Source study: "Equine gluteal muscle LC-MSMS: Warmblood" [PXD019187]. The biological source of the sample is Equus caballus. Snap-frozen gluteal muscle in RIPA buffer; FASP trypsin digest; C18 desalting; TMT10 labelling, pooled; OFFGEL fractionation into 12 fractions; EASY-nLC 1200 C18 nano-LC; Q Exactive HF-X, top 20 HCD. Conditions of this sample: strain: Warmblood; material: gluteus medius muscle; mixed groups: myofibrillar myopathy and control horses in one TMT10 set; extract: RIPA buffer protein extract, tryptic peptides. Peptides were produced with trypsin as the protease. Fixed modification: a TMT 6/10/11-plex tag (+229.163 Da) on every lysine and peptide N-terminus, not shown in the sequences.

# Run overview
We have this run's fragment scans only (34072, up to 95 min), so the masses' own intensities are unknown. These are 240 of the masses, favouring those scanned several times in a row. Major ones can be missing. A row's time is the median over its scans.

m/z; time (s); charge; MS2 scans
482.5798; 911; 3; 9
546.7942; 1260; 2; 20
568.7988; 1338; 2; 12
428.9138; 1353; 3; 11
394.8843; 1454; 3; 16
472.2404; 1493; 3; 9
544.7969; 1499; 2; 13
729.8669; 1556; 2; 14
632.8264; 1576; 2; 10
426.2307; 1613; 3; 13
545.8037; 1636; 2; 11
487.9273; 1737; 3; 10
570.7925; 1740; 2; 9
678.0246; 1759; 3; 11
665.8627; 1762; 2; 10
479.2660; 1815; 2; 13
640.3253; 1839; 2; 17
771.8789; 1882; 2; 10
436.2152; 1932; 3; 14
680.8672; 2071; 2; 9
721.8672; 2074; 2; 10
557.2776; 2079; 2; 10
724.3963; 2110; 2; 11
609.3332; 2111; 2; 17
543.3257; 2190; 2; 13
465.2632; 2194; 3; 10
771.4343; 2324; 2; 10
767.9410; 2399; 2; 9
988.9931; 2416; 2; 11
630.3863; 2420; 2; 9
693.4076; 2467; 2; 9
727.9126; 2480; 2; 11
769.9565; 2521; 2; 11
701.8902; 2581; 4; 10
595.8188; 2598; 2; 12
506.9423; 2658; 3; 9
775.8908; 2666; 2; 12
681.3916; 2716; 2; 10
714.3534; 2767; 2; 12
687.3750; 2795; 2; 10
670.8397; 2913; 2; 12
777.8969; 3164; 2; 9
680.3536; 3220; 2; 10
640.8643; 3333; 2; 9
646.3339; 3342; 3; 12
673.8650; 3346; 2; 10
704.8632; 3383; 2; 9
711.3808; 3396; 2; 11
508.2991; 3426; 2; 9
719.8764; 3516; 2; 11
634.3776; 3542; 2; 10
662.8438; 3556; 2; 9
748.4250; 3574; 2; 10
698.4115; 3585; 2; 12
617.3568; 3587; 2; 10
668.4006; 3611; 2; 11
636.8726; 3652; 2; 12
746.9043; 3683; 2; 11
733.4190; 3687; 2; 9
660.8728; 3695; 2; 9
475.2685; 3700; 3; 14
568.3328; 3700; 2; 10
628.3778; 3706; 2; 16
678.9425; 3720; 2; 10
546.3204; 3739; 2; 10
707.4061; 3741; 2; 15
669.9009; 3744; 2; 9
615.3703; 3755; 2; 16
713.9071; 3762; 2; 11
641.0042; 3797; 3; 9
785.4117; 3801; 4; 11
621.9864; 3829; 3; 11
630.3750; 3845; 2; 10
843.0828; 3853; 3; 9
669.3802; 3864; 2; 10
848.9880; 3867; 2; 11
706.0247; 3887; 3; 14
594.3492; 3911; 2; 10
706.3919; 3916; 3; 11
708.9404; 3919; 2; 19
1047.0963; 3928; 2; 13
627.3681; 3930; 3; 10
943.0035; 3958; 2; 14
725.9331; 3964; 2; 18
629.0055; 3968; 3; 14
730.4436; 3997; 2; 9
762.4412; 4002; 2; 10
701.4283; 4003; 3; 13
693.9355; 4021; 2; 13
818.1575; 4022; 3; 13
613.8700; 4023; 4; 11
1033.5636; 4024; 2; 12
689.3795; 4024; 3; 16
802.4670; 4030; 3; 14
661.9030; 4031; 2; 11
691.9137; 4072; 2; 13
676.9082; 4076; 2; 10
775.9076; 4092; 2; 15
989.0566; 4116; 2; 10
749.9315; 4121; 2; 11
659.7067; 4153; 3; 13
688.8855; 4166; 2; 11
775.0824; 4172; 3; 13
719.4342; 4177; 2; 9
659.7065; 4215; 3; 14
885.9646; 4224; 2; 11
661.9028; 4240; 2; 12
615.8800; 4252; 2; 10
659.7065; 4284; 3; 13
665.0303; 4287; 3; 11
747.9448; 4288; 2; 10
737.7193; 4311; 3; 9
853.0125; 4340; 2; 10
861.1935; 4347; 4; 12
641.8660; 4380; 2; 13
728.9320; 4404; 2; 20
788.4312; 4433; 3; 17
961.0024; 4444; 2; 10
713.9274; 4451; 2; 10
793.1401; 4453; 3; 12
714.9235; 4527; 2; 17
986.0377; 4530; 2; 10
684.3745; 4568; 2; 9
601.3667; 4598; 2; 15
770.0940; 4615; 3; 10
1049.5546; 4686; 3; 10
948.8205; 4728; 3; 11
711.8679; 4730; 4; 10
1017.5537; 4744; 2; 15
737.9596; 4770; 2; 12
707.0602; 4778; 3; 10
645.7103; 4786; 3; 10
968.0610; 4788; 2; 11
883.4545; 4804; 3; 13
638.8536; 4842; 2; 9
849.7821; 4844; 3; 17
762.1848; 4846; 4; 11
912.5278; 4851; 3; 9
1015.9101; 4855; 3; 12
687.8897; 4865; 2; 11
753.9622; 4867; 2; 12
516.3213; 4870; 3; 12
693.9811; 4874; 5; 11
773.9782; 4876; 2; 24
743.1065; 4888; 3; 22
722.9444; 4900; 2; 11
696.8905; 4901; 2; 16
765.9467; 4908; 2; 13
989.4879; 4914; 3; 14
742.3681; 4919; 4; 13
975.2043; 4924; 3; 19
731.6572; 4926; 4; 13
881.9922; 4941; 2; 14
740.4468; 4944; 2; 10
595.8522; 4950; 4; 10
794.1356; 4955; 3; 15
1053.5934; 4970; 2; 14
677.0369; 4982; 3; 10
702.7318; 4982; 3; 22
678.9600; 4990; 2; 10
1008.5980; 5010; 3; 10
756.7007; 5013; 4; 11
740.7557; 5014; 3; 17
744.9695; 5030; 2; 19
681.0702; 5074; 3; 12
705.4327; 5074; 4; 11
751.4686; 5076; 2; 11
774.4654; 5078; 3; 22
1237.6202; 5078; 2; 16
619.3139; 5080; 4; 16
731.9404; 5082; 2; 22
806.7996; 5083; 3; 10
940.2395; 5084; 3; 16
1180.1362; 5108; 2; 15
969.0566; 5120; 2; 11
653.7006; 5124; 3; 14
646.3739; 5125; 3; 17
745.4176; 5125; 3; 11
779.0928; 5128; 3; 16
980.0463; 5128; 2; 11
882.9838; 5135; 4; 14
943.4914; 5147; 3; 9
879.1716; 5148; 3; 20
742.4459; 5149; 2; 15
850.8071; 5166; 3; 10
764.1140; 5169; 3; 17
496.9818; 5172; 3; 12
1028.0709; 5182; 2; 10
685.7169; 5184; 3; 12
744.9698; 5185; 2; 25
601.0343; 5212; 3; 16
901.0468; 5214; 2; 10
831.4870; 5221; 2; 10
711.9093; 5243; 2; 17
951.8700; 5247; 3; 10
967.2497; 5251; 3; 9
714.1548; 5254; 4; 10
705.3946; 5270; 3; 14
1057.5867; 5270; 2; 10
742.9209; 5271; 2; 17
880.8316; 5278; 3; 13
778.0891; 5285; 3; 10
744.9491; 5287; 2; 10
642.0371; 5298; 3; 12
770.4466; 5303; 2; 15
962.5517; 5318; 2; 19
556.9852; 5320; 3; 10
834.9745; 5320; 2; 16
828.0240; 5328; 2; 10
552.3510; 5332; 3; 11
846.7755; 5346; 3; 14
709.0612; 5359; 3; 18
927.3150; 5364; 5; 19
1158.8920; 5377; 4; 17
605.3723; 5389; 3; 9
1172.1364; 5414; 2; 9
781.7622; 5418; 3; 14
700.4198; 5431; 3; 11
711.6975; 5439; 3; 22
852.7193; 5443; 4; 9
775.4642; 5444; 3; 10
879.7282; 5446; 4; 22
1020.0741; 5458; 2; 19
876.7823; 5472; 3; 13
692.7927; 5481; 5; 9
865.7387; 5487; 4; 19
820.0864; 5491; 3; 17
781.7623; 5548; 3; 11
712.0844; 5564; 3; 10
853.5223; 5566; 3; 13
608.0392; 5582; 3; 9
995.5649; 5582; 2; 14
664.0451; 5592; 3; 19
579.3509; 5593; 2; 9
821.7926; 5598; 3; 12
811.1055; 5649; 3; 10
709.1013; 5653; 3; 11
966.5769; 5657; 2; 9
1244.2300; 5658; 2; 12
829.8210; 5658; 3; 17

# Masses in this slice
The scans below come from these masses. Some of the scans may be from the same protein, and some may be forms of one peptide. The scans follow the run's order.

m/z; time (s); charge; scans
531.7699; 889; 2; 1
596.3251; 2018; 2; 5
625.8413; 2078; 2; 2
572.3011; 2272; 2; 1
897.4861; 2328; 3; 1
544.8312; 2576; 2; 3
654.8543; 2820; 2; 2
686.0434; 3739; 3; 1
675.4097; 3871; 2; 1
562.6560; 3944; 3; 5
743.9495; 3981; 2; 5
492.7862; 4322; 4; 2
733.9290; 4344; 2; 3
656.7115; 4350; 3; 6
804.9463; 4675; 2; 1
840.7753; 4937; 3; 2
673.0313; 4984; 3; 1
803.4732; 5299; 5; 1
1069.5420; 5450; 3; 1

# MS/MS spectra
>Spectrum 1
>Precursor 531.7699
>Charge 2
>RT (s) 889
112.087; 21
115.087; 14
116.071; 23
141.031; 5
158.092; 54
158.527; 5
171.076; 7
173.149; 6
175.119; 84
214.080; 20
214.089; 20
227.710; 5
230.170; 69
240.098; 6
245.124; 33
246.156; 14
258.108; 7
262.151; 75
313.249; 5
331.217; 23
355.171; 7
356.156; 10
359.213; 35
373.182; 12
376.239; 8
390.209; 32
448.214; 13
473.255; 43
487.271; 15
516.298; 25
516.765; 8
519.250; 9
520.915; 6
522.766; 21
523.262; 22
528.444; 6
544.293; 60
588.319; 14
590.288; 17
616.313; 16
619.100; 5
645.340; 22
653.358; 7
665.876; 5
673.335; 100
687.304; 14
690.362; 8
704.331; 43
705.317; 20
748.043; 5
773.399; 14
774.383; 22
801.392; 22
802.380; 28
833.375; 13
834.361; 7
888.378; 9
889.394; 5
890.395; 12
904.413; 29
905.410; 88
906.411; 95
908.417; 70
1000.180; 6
Candidate: ENAEQSR, 0.99
From: Antithrombin-III (SERPINC1, A0A9L0S3J2)
Annotated peaks:
112.09 Imm-R-NH3
158.09 y1-NH3
175.12 y1
230.17 whole tag
240.10 EQ-H2O internal
245.12 y2-NH3
258.11 EQ internal
262.15 y2
331.22 a1
359.21 b1
373.18 y3-NH3
390.21 y3
473.26 b2
516.30 a3
519.25 y4
522.77 parent-H2O^2
523.26 parent-NH3^2
544.29 b3
590.29 y5
645.34 a4
673.34 b4
687.30 y6-NH3
704.33 y6
773.40 a5
801.39 b5

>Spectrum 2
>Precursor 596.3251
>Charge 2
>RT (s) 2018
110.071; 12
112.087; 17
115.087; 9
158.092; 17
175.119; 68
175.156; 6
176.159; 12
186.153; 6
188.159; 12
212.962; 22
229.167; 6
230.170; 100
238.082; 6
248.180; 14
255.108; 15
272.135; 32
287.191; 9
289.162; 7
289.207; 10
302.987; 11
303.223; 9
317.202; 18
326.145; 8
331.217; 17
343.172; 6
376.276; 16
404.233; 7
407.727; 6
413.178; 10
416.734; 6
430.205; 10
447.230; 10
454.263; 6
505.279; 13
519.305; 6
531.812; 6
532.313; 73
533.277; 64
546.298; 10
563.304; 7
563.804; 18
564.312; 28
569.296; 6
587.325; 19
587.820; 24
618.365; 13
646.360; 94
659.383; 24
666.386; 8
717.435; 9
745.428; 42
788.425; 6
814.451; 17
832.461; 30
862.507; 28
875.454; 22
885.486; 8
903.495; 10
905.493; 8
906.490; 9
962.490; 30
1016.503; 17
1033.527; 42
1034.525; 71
Candidate: SSELVSANR, 0.99
From: Antithrombin-III (SERPINC1, A0A9L0S3J2)
Annotated peaks:
112.09 Imm-R-NH3
158.09 y1-NH3
175.12 y1
230.17 whole tag
272.14 y2-NH3
289.16 y2
289.21 a1
317.20 b1
343.17 y3-NH3
404.23 b2
430.21 y4-NH3
447.23 y4
505.28 a3
533.28 b3
546.30 y5
587.33 parent-H2O^2
587.82 parent-NH3^2
618.37 a4
646.36 b4
659.38 y6
717.44 a5
745.43 b5
788.43 y7
814.45 b6-H2O
832.46 b6
875.45 y8
885.49 b7-H2O
903.50 b7

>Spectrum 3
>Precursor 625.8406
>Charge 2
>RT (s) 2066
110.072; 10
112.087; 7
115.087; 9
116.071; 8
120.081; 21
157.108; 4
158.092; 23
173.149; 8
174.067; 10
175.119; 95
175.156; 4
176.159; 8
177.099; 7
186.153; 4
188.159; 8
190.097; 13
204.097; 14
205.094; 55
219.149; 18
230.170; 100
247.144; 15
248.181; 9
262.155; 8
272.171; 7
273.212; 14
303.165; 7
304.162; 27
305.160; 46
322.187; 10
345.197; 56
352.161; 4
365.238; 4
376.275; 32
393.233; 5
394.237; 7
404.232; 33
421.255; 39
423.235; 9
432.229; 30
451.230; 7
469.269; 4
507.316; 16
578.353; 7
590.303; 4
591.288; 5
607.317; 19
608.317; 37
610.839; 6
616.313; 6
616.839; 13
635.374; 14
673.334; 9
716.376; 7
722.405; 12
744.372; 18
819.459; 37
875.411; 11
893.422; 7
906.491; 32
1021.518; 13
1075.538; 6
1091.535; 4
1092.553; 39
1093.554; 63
Candidate: DSPSGAMK, 0.99
From: Acylamino-acid-releasing enzyme (APEH, A0A9L0T0T0)
Annotated peaks:
230.17 whole tag
345.20 b1
376.28 y1
404.23 a2
432.23 b2
507.32 y2
578.35 y3
616.31 b4
616.84 parent-H2O^2
635.37 y4
673.33 b5
716.38 a6
722.41 y5
744.37 b6
819.46 y6
875.41 b7
906.49 y7

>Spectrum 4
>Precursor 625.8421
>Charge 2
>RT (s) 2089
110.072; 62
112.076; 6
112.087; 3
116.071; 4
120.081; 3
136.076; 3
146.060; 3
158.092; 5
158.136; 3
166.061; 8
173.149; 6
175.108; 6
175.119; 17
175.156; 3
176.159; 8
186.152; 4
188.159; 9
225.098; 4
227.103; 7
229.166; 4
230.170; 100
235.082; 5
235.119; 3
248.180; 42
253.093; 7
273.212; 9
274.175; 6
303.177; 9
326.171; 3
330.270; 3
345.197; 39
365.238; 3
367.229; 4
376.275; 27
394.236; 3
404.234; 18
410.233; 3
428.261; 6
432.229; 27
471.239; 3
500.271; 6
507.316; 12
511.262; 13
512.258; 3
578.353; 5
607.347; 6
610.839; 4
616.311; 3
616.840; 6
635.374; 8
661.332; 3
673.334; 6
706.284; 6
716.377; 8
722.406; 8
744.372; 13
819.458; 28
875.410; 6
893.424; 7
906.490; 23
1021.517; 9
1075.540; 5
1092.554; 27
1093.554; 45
The same precursor as scan 3 and at about the same time. Shared peaks include that scan's b7, y1, y2, y3, y4, y5, y6 and y7.
Candidate: DSPSGAMK, 0.99
From: Acylamino-acid-releasing enzyme (APEH, A0A9L0T0T0)
Annotated peaks:
230.17 whole tag
345.20 b1
376.28 y1
404.23 a2
410.23 y6^2
432.23 b2
507.32 y2
578.35 y3
616.31 b4
616.84 parent-H2O^2
635.37 y4
673.33 b5
716.38 a6
722.41 y5
744.37 b6
819.46 y6
875.41 b7
906.49 y7

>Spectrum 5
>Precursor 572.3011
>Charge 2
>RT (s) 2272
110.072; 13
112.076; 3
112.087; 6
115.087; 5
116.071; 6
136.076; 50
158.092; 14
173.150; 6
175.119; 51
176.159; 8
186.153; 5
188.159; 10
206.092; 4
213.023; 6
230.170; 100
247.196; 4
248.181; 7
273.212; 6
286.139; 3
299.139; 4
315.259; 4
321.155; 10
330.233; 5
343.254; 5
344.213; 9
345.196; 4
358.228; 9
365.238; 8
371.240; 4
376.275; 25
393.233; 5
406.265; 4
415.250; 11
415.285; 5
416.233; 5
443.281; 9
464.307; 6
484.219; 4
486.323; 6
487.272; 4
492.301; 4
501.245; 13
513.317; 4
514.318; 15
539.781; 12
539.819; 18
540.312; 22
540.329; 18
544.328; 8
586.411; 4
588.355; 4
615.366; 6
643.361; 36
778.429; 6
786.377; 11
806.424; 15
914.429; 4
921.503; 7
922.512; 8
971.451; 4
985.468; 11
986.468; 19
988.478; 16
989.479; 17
Candidate: QGVEYYR, 0.99
From: Acylamino-acid-releasing enzyme (APEH, A0A9L0T0T0)
Annotated peaks:
112.09 Imm-R-NH3
136.08 Imm-Y
158.09 y1-NH3
175.12 y1
230.17 whole tag
286.14 GVE internal
321.16 y2-NH3
330.23 a1
358.23 b1
415.25 b2
484.22 y3-NH3
486.32 a3
501.25 y3
514.32 b3
615.37 a4
643.36 b4
778.43 a5
786.38 y6
806.42 b5

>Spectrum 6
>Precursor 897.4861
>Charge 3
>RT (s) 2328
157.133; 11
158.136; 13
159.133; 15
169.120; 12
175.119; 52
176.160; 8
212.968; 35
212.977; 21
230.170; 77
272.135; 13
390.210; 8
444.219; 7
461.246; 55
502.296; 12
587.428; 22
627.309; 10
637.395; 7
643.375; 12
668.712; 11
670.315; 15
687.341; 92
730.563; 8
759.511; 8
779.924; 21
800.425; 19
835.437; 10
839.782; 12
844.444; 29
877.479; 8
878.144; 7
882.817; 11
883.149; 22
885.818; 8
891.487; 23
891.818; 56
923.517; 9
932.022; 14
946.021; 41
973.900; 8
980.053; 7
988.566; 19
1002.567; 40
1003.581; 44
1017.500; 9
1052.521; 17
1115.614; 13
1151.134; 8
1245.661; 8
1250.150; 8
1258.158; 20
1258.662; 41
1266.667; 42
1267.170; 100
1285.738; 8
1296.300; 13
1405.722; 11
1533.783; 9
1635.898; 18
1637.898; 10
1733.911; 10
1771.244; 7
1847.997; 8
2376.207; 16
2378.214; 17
Candidate: KATEDEGSEQKIPEATNR, 0.99
From: Antithrombin-III (SERPINC1, A0A9L0S3J2)
Annotated peaks:
175.12 y1
230.17 whole tag
272.14 y2-NH3
390.21 y3
444.22 y4-NH3
461.25 y4
502.30 b5^2
587.43 b1
643.38 y9^2
670.32 y6-NH3
687.34 y6
759.51 b3
779.92 y12^2
800.43 y7
835.44 y13-H2O^2
844.44 y13^2
891.49 parent-H2O^3
891.82 parent-NH3^3
946.02 b11^2
1002.57 b12^2
1003.58 b5
1052.52 y17^2
1115.61 b14^2
1151.13 b15^2
1250.15 b17-NH3^2
1285.74 y9
1405.72 b9
1533.78 b10

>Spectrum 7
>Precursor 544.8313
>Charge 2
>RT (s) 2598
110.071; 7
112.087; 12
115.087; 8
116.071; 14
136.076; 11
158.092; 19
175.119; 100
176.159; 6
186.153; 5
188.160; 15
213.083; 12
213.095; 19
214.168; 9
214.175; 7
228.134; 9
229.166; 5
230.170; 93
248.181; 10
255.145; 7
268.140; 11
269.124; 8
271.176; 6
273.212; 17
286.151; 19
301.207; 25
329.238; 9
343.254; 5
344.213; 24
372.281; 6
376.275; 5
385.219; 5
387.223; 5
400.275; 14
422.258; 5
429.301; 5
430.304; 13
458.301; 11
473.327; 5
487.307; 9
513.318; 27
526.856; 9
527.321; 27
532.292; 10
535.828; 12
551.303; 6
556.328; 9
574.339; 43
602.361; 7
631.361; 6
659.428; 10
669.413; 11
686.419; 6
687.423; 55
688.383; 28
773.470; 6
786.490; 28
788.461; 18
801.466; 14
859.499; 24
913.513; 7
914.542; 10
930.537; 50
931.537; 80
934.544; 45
Candidate: AVSSLVQR, 0.99
From: BPI fold containing family A member 2 (BPIFA2, F7DU87)
Annotated peaks:
112.09 Imm-R-NH3
158.09 y1-NH3
175.12 y1
230.17 whole tag
273.21 a1
286.15 y2-NH3
301.21 b1
372.28 a2
385.22 y3-NH3
387.22 VSSL internal
400.28 b2
487.31 b3
535.83 parent-H2O^2
556.33 b4-H2O
574.34 b4
602.36 y5
659.43 a5
669.41 b5-H2O
687.42 b5
786.49 b6
788.46 y7
914.54 b7
Another precursor seems to contribute: NSTVGLIR, charge 2, m/z 544.83; its peaks: b3 532.29, b4 631.36, b5 688.38, b6 801.47

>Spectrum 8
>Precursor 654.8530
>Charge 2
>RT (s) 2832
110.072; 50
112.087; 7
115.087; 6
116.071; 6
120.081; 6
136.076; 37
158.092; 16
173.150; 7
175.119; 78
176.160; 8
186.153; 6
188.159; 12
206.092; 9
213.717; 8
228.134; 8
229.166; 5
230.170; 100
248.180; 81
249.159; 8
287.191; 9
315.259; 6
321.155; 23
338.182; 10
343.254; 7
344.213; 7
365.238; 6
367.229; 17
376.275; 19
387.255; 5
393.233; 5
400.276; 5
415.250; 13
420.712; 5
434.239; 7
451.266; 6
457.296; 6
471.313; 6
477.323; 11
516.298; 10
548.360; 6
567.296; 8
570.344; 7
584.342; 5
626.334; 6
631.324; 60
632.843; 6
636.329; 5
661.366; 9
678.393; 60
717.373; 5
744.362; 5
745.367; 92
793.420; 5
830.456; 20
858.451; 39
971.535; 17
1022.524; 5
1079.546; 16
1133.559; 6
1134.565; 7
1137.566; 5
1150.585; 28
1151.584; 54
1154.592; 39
Candidate: GGATDNILYR, 0.99
From: Cytochrome c oxidase subunit 7A1, mitochondrial (COX7A1, F7AKP1)
Annotated peaks:
112.09 Imm-R-NH3
136.08 Imm-Y
158.09 y1-NH3
175.12 y1
228.13 NI internal
230.17 whole tag
287.19 b1
321.16 y2-NH3
338.18 y2
344.21 b2
387.26 a3
415.25 b3
434.24 y3-NH3
451.27 y3
516.30 b4
631.32 b5
661.37 y5-NH3
678.39 y5
717.37 a6
745.37 b6
793.42 y6
830.46 a7
858.45 b7
971.54 b8
1022.52 y9

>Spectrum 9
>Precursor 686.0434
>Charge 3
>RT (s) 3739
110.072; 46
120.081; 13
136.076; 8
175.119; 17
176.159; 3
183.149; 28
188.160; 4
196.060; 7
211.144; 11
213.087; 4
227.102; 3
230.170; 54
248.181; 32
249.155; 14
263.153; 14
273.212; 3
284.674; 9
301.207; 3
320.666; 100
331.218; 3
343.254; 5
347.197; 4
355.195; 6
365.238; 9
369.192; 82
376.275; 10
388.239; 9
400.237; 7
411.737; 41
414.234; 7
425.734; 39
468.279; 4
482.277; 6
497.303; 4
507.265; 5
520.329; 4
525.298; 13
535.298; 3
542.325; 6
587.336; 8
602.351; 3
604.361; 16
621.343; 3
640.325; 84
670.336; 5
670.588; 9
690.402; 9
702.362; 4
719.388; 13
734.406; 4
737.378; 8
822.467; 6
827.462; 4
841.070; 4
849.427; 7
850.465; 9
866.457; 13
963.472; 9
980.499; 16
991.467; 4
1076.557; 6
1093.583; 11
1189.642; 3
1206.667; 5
Candidate: TGHDPIILNFDKNN, 0.99
From: PrdX deacylase domain-containing protein 1 (LOC100052533, F6VJ01)
Annotated peaks:
110.07 Imm-H
120.08 Imm-F
183.15 PI-CO internal
211.14 PI internal
213.09 DP internal
230.17 whole tag
263.15 b3^2
320.67 b4^2
331.22 b1
369.19 b5^2
388.24 b2
425.73 b6^2
482.28 b7^2
497.30 a3
525.30 b3
587.34 y3-NH3
604.36 y3
640.33 b4
702.36 y4-NH3
719.39 y4
734.41 NFDK internal
737.38 b5
822.47 a6
849.43 y5-NH3
850.47 b6
866.46 y5
963.47 y6-NH3
980.50 y6
1076.56 y7-NH3
1093.58 y7
1189.64 y8-NH3
1206.67 y8

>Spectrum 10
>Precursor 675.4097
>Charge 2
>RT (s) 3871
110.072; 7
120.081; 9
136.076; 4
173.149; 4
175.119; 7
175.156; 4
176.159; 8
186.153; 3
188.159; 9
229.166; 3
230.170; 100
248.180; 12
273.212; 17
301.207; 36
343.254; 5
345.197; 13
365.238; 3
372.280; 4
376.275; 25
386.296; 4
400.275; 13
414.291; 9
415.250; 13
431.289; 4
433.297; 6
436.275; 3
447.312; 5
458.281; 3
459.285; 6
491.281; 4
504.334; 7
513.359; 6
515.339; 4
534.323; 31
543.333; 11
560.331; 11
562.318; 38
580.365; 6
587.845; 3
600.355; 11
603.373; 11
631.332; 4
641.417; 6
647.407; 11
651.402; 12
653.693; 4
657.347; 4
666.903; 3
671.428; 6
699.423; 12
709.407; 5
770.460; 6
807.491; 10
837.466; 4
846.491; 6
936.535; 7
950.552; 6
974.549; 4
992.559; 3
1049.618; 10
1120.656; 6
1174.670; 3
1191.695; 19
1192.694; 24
Candidate: ALEGVFQK, 0.99
From: BPI fold containing family A member 2 (BPIFA2, F7DU87)
Annotated peaks:
120.08 Imm-F
230.17 whole tag
273.21 a1
301.21 b1
376.28 y1
386.30 a2
414.29 b2
504.33 y2
515.34 a3
543.33 b3
600.36 b4
651.40 y3
666.90 parent-NH3^2
671.43 a5
699.42 b5
807.49 y5
846.49 b6
936.54 y6
974.55 b7
1049.62 y7

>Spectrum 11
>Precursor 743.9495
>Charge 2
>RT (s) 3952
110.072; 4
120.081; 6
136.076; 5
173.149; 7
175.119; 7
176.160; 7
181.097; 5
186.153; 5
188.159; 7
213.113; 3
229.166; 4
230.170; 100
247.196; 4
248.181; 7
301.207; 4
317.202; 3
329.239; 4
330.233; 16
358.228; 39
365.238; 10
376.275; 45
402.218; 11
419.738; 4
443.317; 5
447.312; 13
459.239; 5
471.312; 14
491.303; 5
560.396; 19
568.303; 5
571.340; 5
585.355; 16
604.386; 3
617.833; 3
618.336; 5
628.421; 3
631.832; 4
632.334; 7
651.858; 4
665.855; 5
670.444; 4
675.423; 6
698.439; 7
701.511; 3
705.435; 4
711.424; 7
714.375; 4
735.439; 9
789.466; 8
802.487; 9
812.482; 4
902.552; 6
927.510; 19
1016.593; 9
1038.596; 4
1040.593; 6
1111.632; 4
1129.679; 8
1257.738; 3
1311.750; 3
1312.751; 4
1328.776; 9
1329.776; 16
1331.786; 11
Candidate: QINLNDLAK, 0.99
From: PrdX deacylase domain-containing protein 1 (LOC100052533, F6VJ01)
Annotated peaks:
230.17 whole tag
330.23 a1
358.23 b1
376.28 y1
443.32 a2
447.31 y2
471.31 b2
560.40 y3
585.36 b3
670.44 a4
675.42 y4
698.44 b4
735.44 parent-NH3^2
789.47 y5
812.48 b5
902.55 y6
927.51 b6
1016.59 y7
1040.59 b7
1111.63 b8
1129.68 y8

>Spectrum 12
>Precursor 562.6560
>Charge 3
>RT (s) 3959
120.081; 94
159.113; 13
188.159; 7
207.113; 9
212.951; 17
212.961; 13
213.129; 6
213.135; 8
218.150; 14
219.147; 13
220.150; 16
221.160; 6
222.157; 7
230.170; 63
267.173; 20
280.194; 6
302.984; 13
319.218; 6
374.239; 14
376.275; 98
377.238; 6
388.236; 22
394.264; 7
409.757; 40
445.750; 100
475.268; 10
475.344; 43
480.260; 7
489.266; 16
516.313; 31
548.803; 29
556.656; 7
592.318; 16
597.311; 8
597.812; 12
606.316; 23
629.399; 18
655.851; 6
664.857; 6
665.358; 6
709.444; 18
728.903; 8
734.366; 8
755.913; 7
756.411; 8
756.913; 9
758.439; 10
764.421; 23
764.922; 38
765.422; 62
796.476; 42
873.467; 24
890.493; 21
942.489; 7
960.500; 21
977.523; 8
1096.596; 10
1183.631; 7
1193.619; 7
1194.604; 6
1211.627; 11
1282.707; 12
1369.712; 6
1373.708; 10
Candidate: FRIEDSFSVK, 0.99
From: Antithrombin-III (SERPINC1, A0A9L0S3J2)
Annotated peaks:
120.08 Imm-F
230.17 whole tag
267.17 b2^2
376.28 y1
377.24 b1
388.24 b4^2
445.75 b5^2
475.34 y2
480.26 b6-H2O^2
489.27 b6^2
516.31 b2-NH3
556.66 parent-H2O^3
597.31 b8-H2O^2
597.81 b8-H2O^2 isotope
606.32 b8^2
629.40 b3-NH3
655.85 b9^2
709.44 y4
758.44 b4-NH3
796.48 y5
873.47 b5-NH3
890.49 b5
960.50 b6-NH3
977.52 b6
1183.63 a8
1193.62 b8-H2O
1194.60 b8-NH3
1211.63 b8

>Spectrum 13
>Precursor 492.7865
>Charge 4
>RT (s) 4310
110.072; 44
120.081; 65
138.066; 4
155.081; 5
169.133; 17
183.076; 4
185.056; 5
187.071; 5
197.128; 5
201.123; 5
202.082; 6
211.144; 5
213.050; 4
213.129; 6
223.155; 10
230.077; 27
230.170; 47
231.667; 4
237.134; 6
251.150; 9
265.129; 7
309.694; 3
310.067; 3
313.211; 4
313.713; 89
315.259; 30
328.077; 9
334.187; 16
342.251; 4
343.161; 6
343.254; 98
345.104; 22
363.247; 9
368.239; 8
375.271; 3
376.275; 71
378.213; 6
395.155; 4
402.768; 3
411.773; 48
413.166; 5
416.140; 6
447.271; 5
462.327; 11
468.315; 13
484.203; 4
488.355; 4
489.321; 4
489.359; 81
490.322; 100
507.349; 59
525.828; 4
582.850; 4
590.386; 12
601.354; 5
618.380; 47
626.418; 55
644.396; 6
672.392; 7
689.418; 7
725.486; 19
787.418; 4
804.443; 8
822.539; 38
Candidate: LFQADNDLPVHLK, 0.99
From: Cytochrome c oxidase subunit 7A1, mitochondrial (COX7A1, F7AKP1)
Annotated peaks:
110.07 Imm-H
120.08 Imm-F
169.13 PV-CO internal
187.07 AD internal
197.13 PV internal
202.08 DN-CO internal
211.14 LP internal
223.16 HL-CO internal
230.08 DN internal
230.17 whole tag
237.13 VH internal
251.15 HL internal
313.71 y3^2
315.26 a1
334.19 PVH internal
343.16 NDL internal
343.25 b1
345.10 DND internal
363.25 y4^2
376.28 y1
411.77 y5^2
416.14 ADND internal
447.27 LPVH internal
462.33 a2
468.32 y6^2
489.36 y2
490.32 b2
525.83 y7^2
582.85 y8^2
590.39 a3
601.35 b3-NH3
618.38 b3
626.42 y3
672.39 b4-NH3
689.42 b4
725.49 y4
787.42 b5-NH3
804.44 b5
822.54 y5

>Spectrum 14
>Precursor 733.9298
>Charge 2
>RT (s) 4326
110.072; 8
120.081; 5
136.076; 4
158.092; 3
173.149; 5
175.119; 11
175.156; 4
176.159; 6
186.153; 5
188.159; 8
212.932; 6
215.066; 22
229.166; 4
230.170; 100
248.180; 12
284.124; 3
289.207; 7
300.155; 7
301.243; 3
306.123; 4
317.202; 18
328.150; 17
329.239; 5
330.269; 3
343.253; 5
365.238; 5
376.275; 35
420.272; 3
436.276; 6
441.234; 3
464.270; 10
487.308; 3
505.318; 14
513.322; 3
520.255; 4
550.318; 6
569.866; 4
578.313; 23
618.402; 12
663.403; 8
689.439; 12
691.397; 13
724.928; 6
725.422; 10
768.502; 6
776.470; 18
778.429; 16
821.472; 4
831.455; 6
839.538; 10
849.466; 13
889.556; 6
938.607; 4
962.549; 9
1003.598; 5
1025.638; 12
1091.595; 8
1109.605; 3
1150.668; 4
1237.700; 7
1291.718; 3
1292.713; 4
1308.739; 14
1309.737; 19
Candidate: SFNLSALEK, 0.99
From: Acylamino-acid-releasing enzyme (APEH, A0A9L0T0T0)
Annotated peaks:
120.08 Imm-F
230.17 whole tag
289.21 a1
317.20 b1
376.28 y1
436.28 a2
464.27 b2
487.31 y2-H2O
505.32 y2
550.32 a3
578.31 b3
618.40 y3
663.40 a4
689.44 y4
691.40 b4
724.93 parent-H2O^2
725.42 parent-NH3^2
776.47 y5
778.43 b5
821.47 a6
831.46 b6-H2O
849.47 b6
889.56 y6
962.55 b7
1003.60 y7
1091.60 b8
1150.67 y8

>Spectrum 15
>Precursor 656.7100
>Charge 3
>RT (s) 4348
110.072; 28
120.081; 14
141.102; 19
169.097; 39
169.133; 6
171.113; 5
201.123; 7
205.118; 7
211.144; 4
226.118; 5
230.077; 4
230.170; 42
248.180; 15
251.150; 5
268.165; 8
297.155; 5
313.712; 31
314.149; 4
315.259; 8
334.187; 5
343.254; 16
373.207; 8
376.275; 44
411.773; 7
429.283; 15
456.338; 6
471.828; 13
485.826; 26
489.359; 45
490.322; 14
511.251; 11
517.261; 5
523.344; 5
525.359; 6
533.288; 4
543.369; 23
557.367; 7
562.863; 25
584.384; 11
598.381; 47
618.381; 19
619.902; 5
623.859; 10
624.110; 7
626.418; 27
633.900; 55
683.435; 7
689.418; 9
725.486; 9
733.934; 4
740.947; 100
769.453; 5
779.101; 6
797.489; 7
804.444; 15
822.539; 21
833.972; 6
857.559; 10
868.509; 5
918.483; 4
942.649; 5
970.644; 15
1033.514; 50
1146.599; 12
The same neutral mass as scan 13, in a different charge state. Shared peaks include that scan's b5, y1, y2, y3, y3^2, y4, y5 and y5^2.
Candidate: LFQADNDLPVHLK, 0.99
From: Cytochrome c oxidase subunit 7A1, mitochondrial (COX7A1, F7AKP1)
Annotated peaks:
110.07 Imm-H
120.08 Imm-F
230.17 whole tag
313.71 y3^2
315.26 a1
334.19 PVH internal
343.25 b1
376.28 y1
411.77 y5^2
489.36 y2
490.32 b2
618.38 b3
626.42 y3
689.42 b4
725.49 y4
804.44 b5
822.54 y5
918.48 b6
1033.51 b7
1146.60 b8

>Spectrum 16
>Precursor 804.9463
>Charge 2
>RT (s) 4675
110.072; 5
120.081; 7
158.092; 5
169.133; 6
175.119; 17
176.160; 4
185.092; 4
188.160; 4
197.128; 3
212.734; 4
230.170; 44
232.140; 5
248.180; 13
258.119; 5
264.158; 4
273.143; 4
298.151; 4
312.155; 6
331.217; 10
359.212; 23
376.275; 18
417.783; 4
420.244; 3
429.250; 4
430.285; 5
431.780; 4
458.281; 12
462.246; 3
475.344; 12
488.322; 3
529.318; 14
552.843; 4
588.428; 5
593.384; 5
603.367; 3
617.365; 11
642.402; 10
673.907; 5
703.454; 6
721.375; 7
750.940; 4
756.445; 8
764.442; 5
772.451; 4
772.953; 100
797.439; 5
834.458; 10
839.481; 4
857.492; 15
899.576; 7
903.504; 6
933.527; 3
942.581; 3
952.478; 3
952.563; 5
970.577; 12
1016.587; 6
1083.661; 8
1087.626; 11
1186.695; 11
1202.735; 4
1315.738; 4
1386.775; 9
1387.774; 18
Candidate: EVALNTIIFM[Oxidation]GR, 0.99
From: Antithrombin-III (SERPINC1, A0A9L0S3J2)
Annotated peaks:
120.08 Imm-F
158.09 y1-NH3
175.12 y1
230.17 whole tag
232.14 y2
331.22 a1
359.21 b1
430.29 a2
458.28 b2
462.25 y4-CH4SO
529.32 b3
642.40 b4
756.45 b5
772.95 parent-CH4SO^2
839.48 b6-H2O
857.49 b6
903.50 y8-CH4SO
942.58 a7
952.56 b7-H2O
970.58 b7
1016.59 y9-CH4SO
1083.66 b8
1087.63 y10-CH4SO
1186.70 y11-CH4SO

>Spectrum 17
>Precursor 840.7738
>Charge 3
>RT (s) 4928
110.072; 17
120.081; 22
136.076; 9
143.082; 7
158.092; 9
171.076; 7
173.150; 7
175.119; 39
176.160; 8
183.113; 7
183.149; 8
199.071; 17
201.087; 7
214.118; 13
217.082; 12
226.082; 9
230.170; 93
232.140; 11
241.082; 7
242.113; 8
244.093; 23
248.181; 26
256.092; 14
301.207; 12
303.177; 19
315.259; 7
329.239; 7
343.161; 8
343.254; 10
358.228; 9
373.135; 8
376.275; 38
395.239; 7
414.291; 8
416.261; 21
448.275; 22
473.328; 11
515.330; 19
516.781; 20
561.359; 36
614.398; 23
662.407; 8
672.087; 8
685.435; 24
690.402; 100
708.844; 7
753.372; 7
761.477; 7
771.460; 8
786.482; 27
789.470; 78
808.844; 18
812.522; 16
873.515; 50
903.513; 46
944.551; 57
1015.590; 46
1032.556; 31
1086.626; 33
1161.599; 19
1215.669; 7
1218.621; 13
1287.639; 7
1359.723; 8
Candidate: AFLEVNEEGSEAAASTAVVIAGR, 0.99
From: Antithrombin-III (SERPINC1, A0A9L0S3J2)
Annotated peaks:
120.08 Imm-F
143.08 AA internal
158.09 y1-NH3
175.12 y1
199.07 SE-H2O internal
201.09 EA internal
214.12 VN internal
217.08 SE internal
226.08 NE-H2O internal
230.17 whole tag
232.14 y2
244.09 NE internal
301.21 b1
303.18 y3
343.16 EVN internal
373.14 NEE internal
416.26 y4
448.28 b2
515.33 y5
561.36 b3
614.40 y6
662.41 a4
685.44 y7
690.40 b4
761.48 a5
771.46 b5-H2O
786.48 y8
789.47 b5
873.52 y9
903.51 b6
944.55 y10
1015.59 y11
1032.56 b7
1086.63 y12
1161.60 b8
1215.67 y13
1218.62 b9
1287.64 b10-H2O
1359.72 y15

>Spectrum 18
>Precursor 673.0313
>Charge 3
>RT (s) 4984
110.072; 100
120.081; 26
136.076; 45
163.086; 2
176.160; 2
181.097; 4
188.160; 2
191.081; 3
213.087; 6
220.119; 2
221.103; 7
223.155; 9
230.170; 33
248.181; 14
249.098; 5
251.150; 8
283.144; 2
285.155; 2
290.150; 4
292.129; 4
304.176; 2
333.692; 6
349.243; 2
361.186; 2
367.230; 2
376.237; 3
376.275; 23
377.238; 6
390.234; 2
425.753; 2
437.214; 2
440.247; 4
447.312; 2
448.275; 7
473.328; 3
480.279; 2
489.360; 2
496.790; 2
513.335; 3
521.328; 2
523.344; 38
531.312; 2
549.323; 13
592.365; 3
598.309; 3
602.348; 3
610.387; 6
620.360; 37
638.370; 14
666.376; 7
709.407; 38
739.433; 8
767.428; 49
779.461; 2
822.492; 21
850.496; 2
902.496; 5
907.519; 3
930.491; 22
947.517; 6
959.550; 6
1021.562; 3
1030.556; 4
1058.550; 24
Candidate: FATAFYQHLADFK, 0.99
From: Antithrombin-III (SERPINC1, A0A9L0S3J2)
Annotated peaks:
110.07 Imm-H
120.08 Imm-F
136.08 Imm-Y
223.16 HL-CO internal
230.17 whole tag
251.15 HL internal
292.13 YQ internal
349.24 a1
376.28 y1
377.24 b1
437.21 HLAD internal
448.28 b2
480.28 y6^2
521.33 a3
523.34 y2
531.31 b3-H2O
549.32 b3
592.37 a4
598.31 b8^2
602.35 b4-H2O
620.36 b4
638.37 y3
709.41 y4
739.43 a5
767.43 b5
822.49 y5
902.50 a6
930.49 b6
959.55 y6
1030.56 a7
1058.55 b7

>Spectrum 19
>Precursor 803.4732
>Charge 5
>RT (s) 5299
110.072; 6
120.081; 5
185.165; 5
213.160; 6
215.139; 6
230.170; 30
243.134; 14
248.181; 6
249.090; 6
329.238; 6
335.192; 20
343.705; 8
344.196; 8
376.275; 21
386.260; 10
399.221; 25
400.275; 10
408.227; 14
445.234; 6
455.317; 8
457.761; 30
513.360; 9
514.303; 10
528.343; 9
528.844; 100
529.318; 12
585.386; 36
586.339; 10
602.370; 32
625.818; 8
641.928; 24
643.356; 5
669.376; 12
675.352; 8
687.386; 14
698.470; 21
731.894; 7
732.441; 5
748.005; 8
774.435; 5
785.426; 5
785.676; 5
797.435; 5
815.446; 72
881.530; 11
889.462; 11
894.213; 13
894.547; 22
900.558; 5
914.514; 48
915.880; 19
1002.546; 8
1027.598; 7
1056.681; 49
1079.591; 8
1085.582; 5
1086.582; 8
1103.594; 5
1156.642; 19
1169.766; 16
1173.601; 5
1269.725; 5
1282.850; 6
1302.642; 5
Candidate: VAEGTQVIELPFKGDDITM[Oxidation]VLILPKPEK, 0.99
From: Antithrombin-III (SERPINC1, A0A9L0S3J2)
Annotated peaks:
120.08 Imm-F
185.17 VI-CO internal
213.16 VI internal
215.14 IT internal
230.17 whole tag
243.13 IE internal
249.09 TM[Oxidation] internal
329.24 b1
376.28 y1
400.28 b2
455.32 PK internal
528.84 y5^2
529.32 b3
585.39 y6^2
586.34 b4
602.37 y3
641.93 y7^2
669.38 b5-H2O
687.39 b5
698.47 y8^2
748.01 y9^2
774.44 PFKGD internal
797.44 b6-H2O
815.45 b6
889.46 PFKGDD internal
914.51 b7
1027.60 b8
1056.68 y5
1079.59 b16^2
1156.64 b9
1169.77 y6
1269.73 b10
1282.85 y7
Another precursor seems to contribute: ALVPAAELLESGVIDHNLYR, charge 3, m/z 803.78; its peaks: b3 513.36, b7 881.53, y10 1173.60, y11 1302.64

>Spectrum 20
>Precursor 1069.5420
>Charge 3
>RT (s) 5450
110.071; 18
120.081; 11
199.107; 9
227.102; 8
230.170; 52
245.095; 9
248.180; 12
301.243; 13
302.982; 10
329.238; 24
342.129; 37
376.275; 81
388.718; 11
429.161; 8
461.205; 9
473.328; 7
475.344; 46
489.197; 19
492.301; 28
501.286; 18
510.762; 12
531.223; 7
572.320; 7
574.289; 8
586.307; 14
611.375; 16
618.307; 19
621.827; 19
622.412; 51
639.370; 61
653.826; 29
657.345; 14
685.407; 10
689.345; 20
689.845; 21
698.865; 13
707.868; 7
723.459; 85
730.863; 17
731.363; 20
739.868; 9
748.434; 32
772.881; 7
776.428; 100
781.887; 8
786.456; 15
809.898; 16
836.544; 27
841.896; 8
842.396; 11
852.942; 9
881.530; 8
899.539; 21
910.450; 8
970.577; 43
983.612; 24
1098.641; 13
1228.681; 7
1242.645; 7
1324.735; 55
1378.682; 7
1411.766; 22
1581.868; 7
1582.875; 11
Candidate: VYFHPM[Oxidation]TNAATM[Oxidation]GLSPEDFLTFVK, 0.99
From: PrdX deacylase domain-containing protein 1 (LOC100052533, F6VJ01)
Annotated peaks:
110.07 Imm-H
120.08 Imm-F
199.11 PE-CO internal
227.10 PE internal
230.17 whole tag
245.10 PM[Oxidation] internal
301.24 a1
329.24 b1
342.13 PED internal
376.28 y1
388.72 b4^2
429.16 SPED internal
475.34 y2
489.20 PEDF internal
492.30 b2
510.76 b6^2
531.22 PM[Oxidation]TNA internal
611.38 a3
618.31 b8^2
622.41 y3
639.37 b3
653.83 b9^2
689.35 b10^2
689.85 b10^2 isotope
723.46 y4
730.86 b11-H2O^2
731.36 b11-H2O^2 isotope
739.87 b11^2
748.43 a4
776.43 b4
836.54 y5
841.90 b13^2
842.40 b13^2 isotope
983.61 y6
1098.64 y7
1242.65 b9-CH4SO
1324.74 y9
1411.77 y10
1581.87 y12
1582.88 y12 isotope

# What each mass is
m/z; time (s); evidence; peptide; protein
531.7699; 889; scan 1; ENAEQSR; SERPINC1
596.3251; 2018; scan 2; SSELVSANR; SERPINC1
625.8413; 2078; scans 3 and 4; DSPSGAMK; APEH
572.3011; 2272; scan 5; QGVEYYR; APEH
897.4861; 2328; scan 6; KATEDEGSEQKIPEATNR; SERPINC1
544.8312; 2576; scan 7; AVSSLVQR; BPIFA2
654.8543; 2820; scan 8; GGATDNILYR; COX7A1
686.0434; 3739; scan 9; TGHDPIILNFDKNN; PrdX deacylase domain-containing protein 1 (F6VJ01)
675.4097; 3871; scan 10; ALEGVFQK; BPIFA2
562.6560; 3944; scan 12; FRIEDSFSVK; SERPINC1
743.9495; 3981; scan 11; QINLNDLAK; PrdX deacylase domain-containing protein 1 (F6VJ01)
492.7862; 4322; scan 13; LFQADNDLPVHLK; COX7A1
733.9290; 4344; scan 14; SFNLSALEK; APEH
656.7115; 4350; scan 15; LFQADNDLPVHLK; COX7A1
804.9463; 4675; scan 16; EVALNTIIFM[Oxidation]GR; SERPINC1
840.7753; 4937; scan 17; AFLEVNEEGSEAAASTAVVIAGR; SERPINC1
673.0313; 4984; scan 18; FATAFYQHLADFK; SERPINC1
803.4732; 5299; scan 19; VAEGTQVIELPFKGDDITM[Oxidation]VLILPKPEK; SERPINC1
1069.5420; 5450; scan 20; VYFHPM[Oxidation]TNAATM[Oxidation]GLSPEDFLTFVK; PrdX deacylase domain-containing protein 1 (F6VJ01)

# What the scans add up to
- Scans 1, 2, 6, 12, 16, 17, 18 and 19: 8 peptides of Antithrombin-III (SERPINC1, A0A9L0S3J2). These scans cover residues 123-140, 152-164, 231-239, 271-277, 357-384, 417-426, 465-487 and 508-519 of its 524 residues.
- Scans 3, 4, 5 and 14: 3 peptides of Acylamino-acid-releasing enzyme (APEH, A0A9L0T0T0). These scans cover residues 121-128, 157-165 and 707-713 of its 757 residues.
- Scans 7 and 10: 2 peptides of BPI fold containing family A member 2 (BPIFA2, F7DU87). These scans cover residues 50-57 and 207-214 of its 249 residues.
- Scans 8, 13 and 15: 2 peptides of Cytochrome c oxidase subunit 7A1, mitochondrial (COX7A1, F7AKP1). These scans cover residues 130-152 of its 178 residues.
- Scans 9, 11 and 20: 3 peptides of PrdX deacylase domain-containing protein 1 (LOC100052533, F6VJ01). These scans cover residues 70-78, 134-157 and 159-172 of its 172 residues.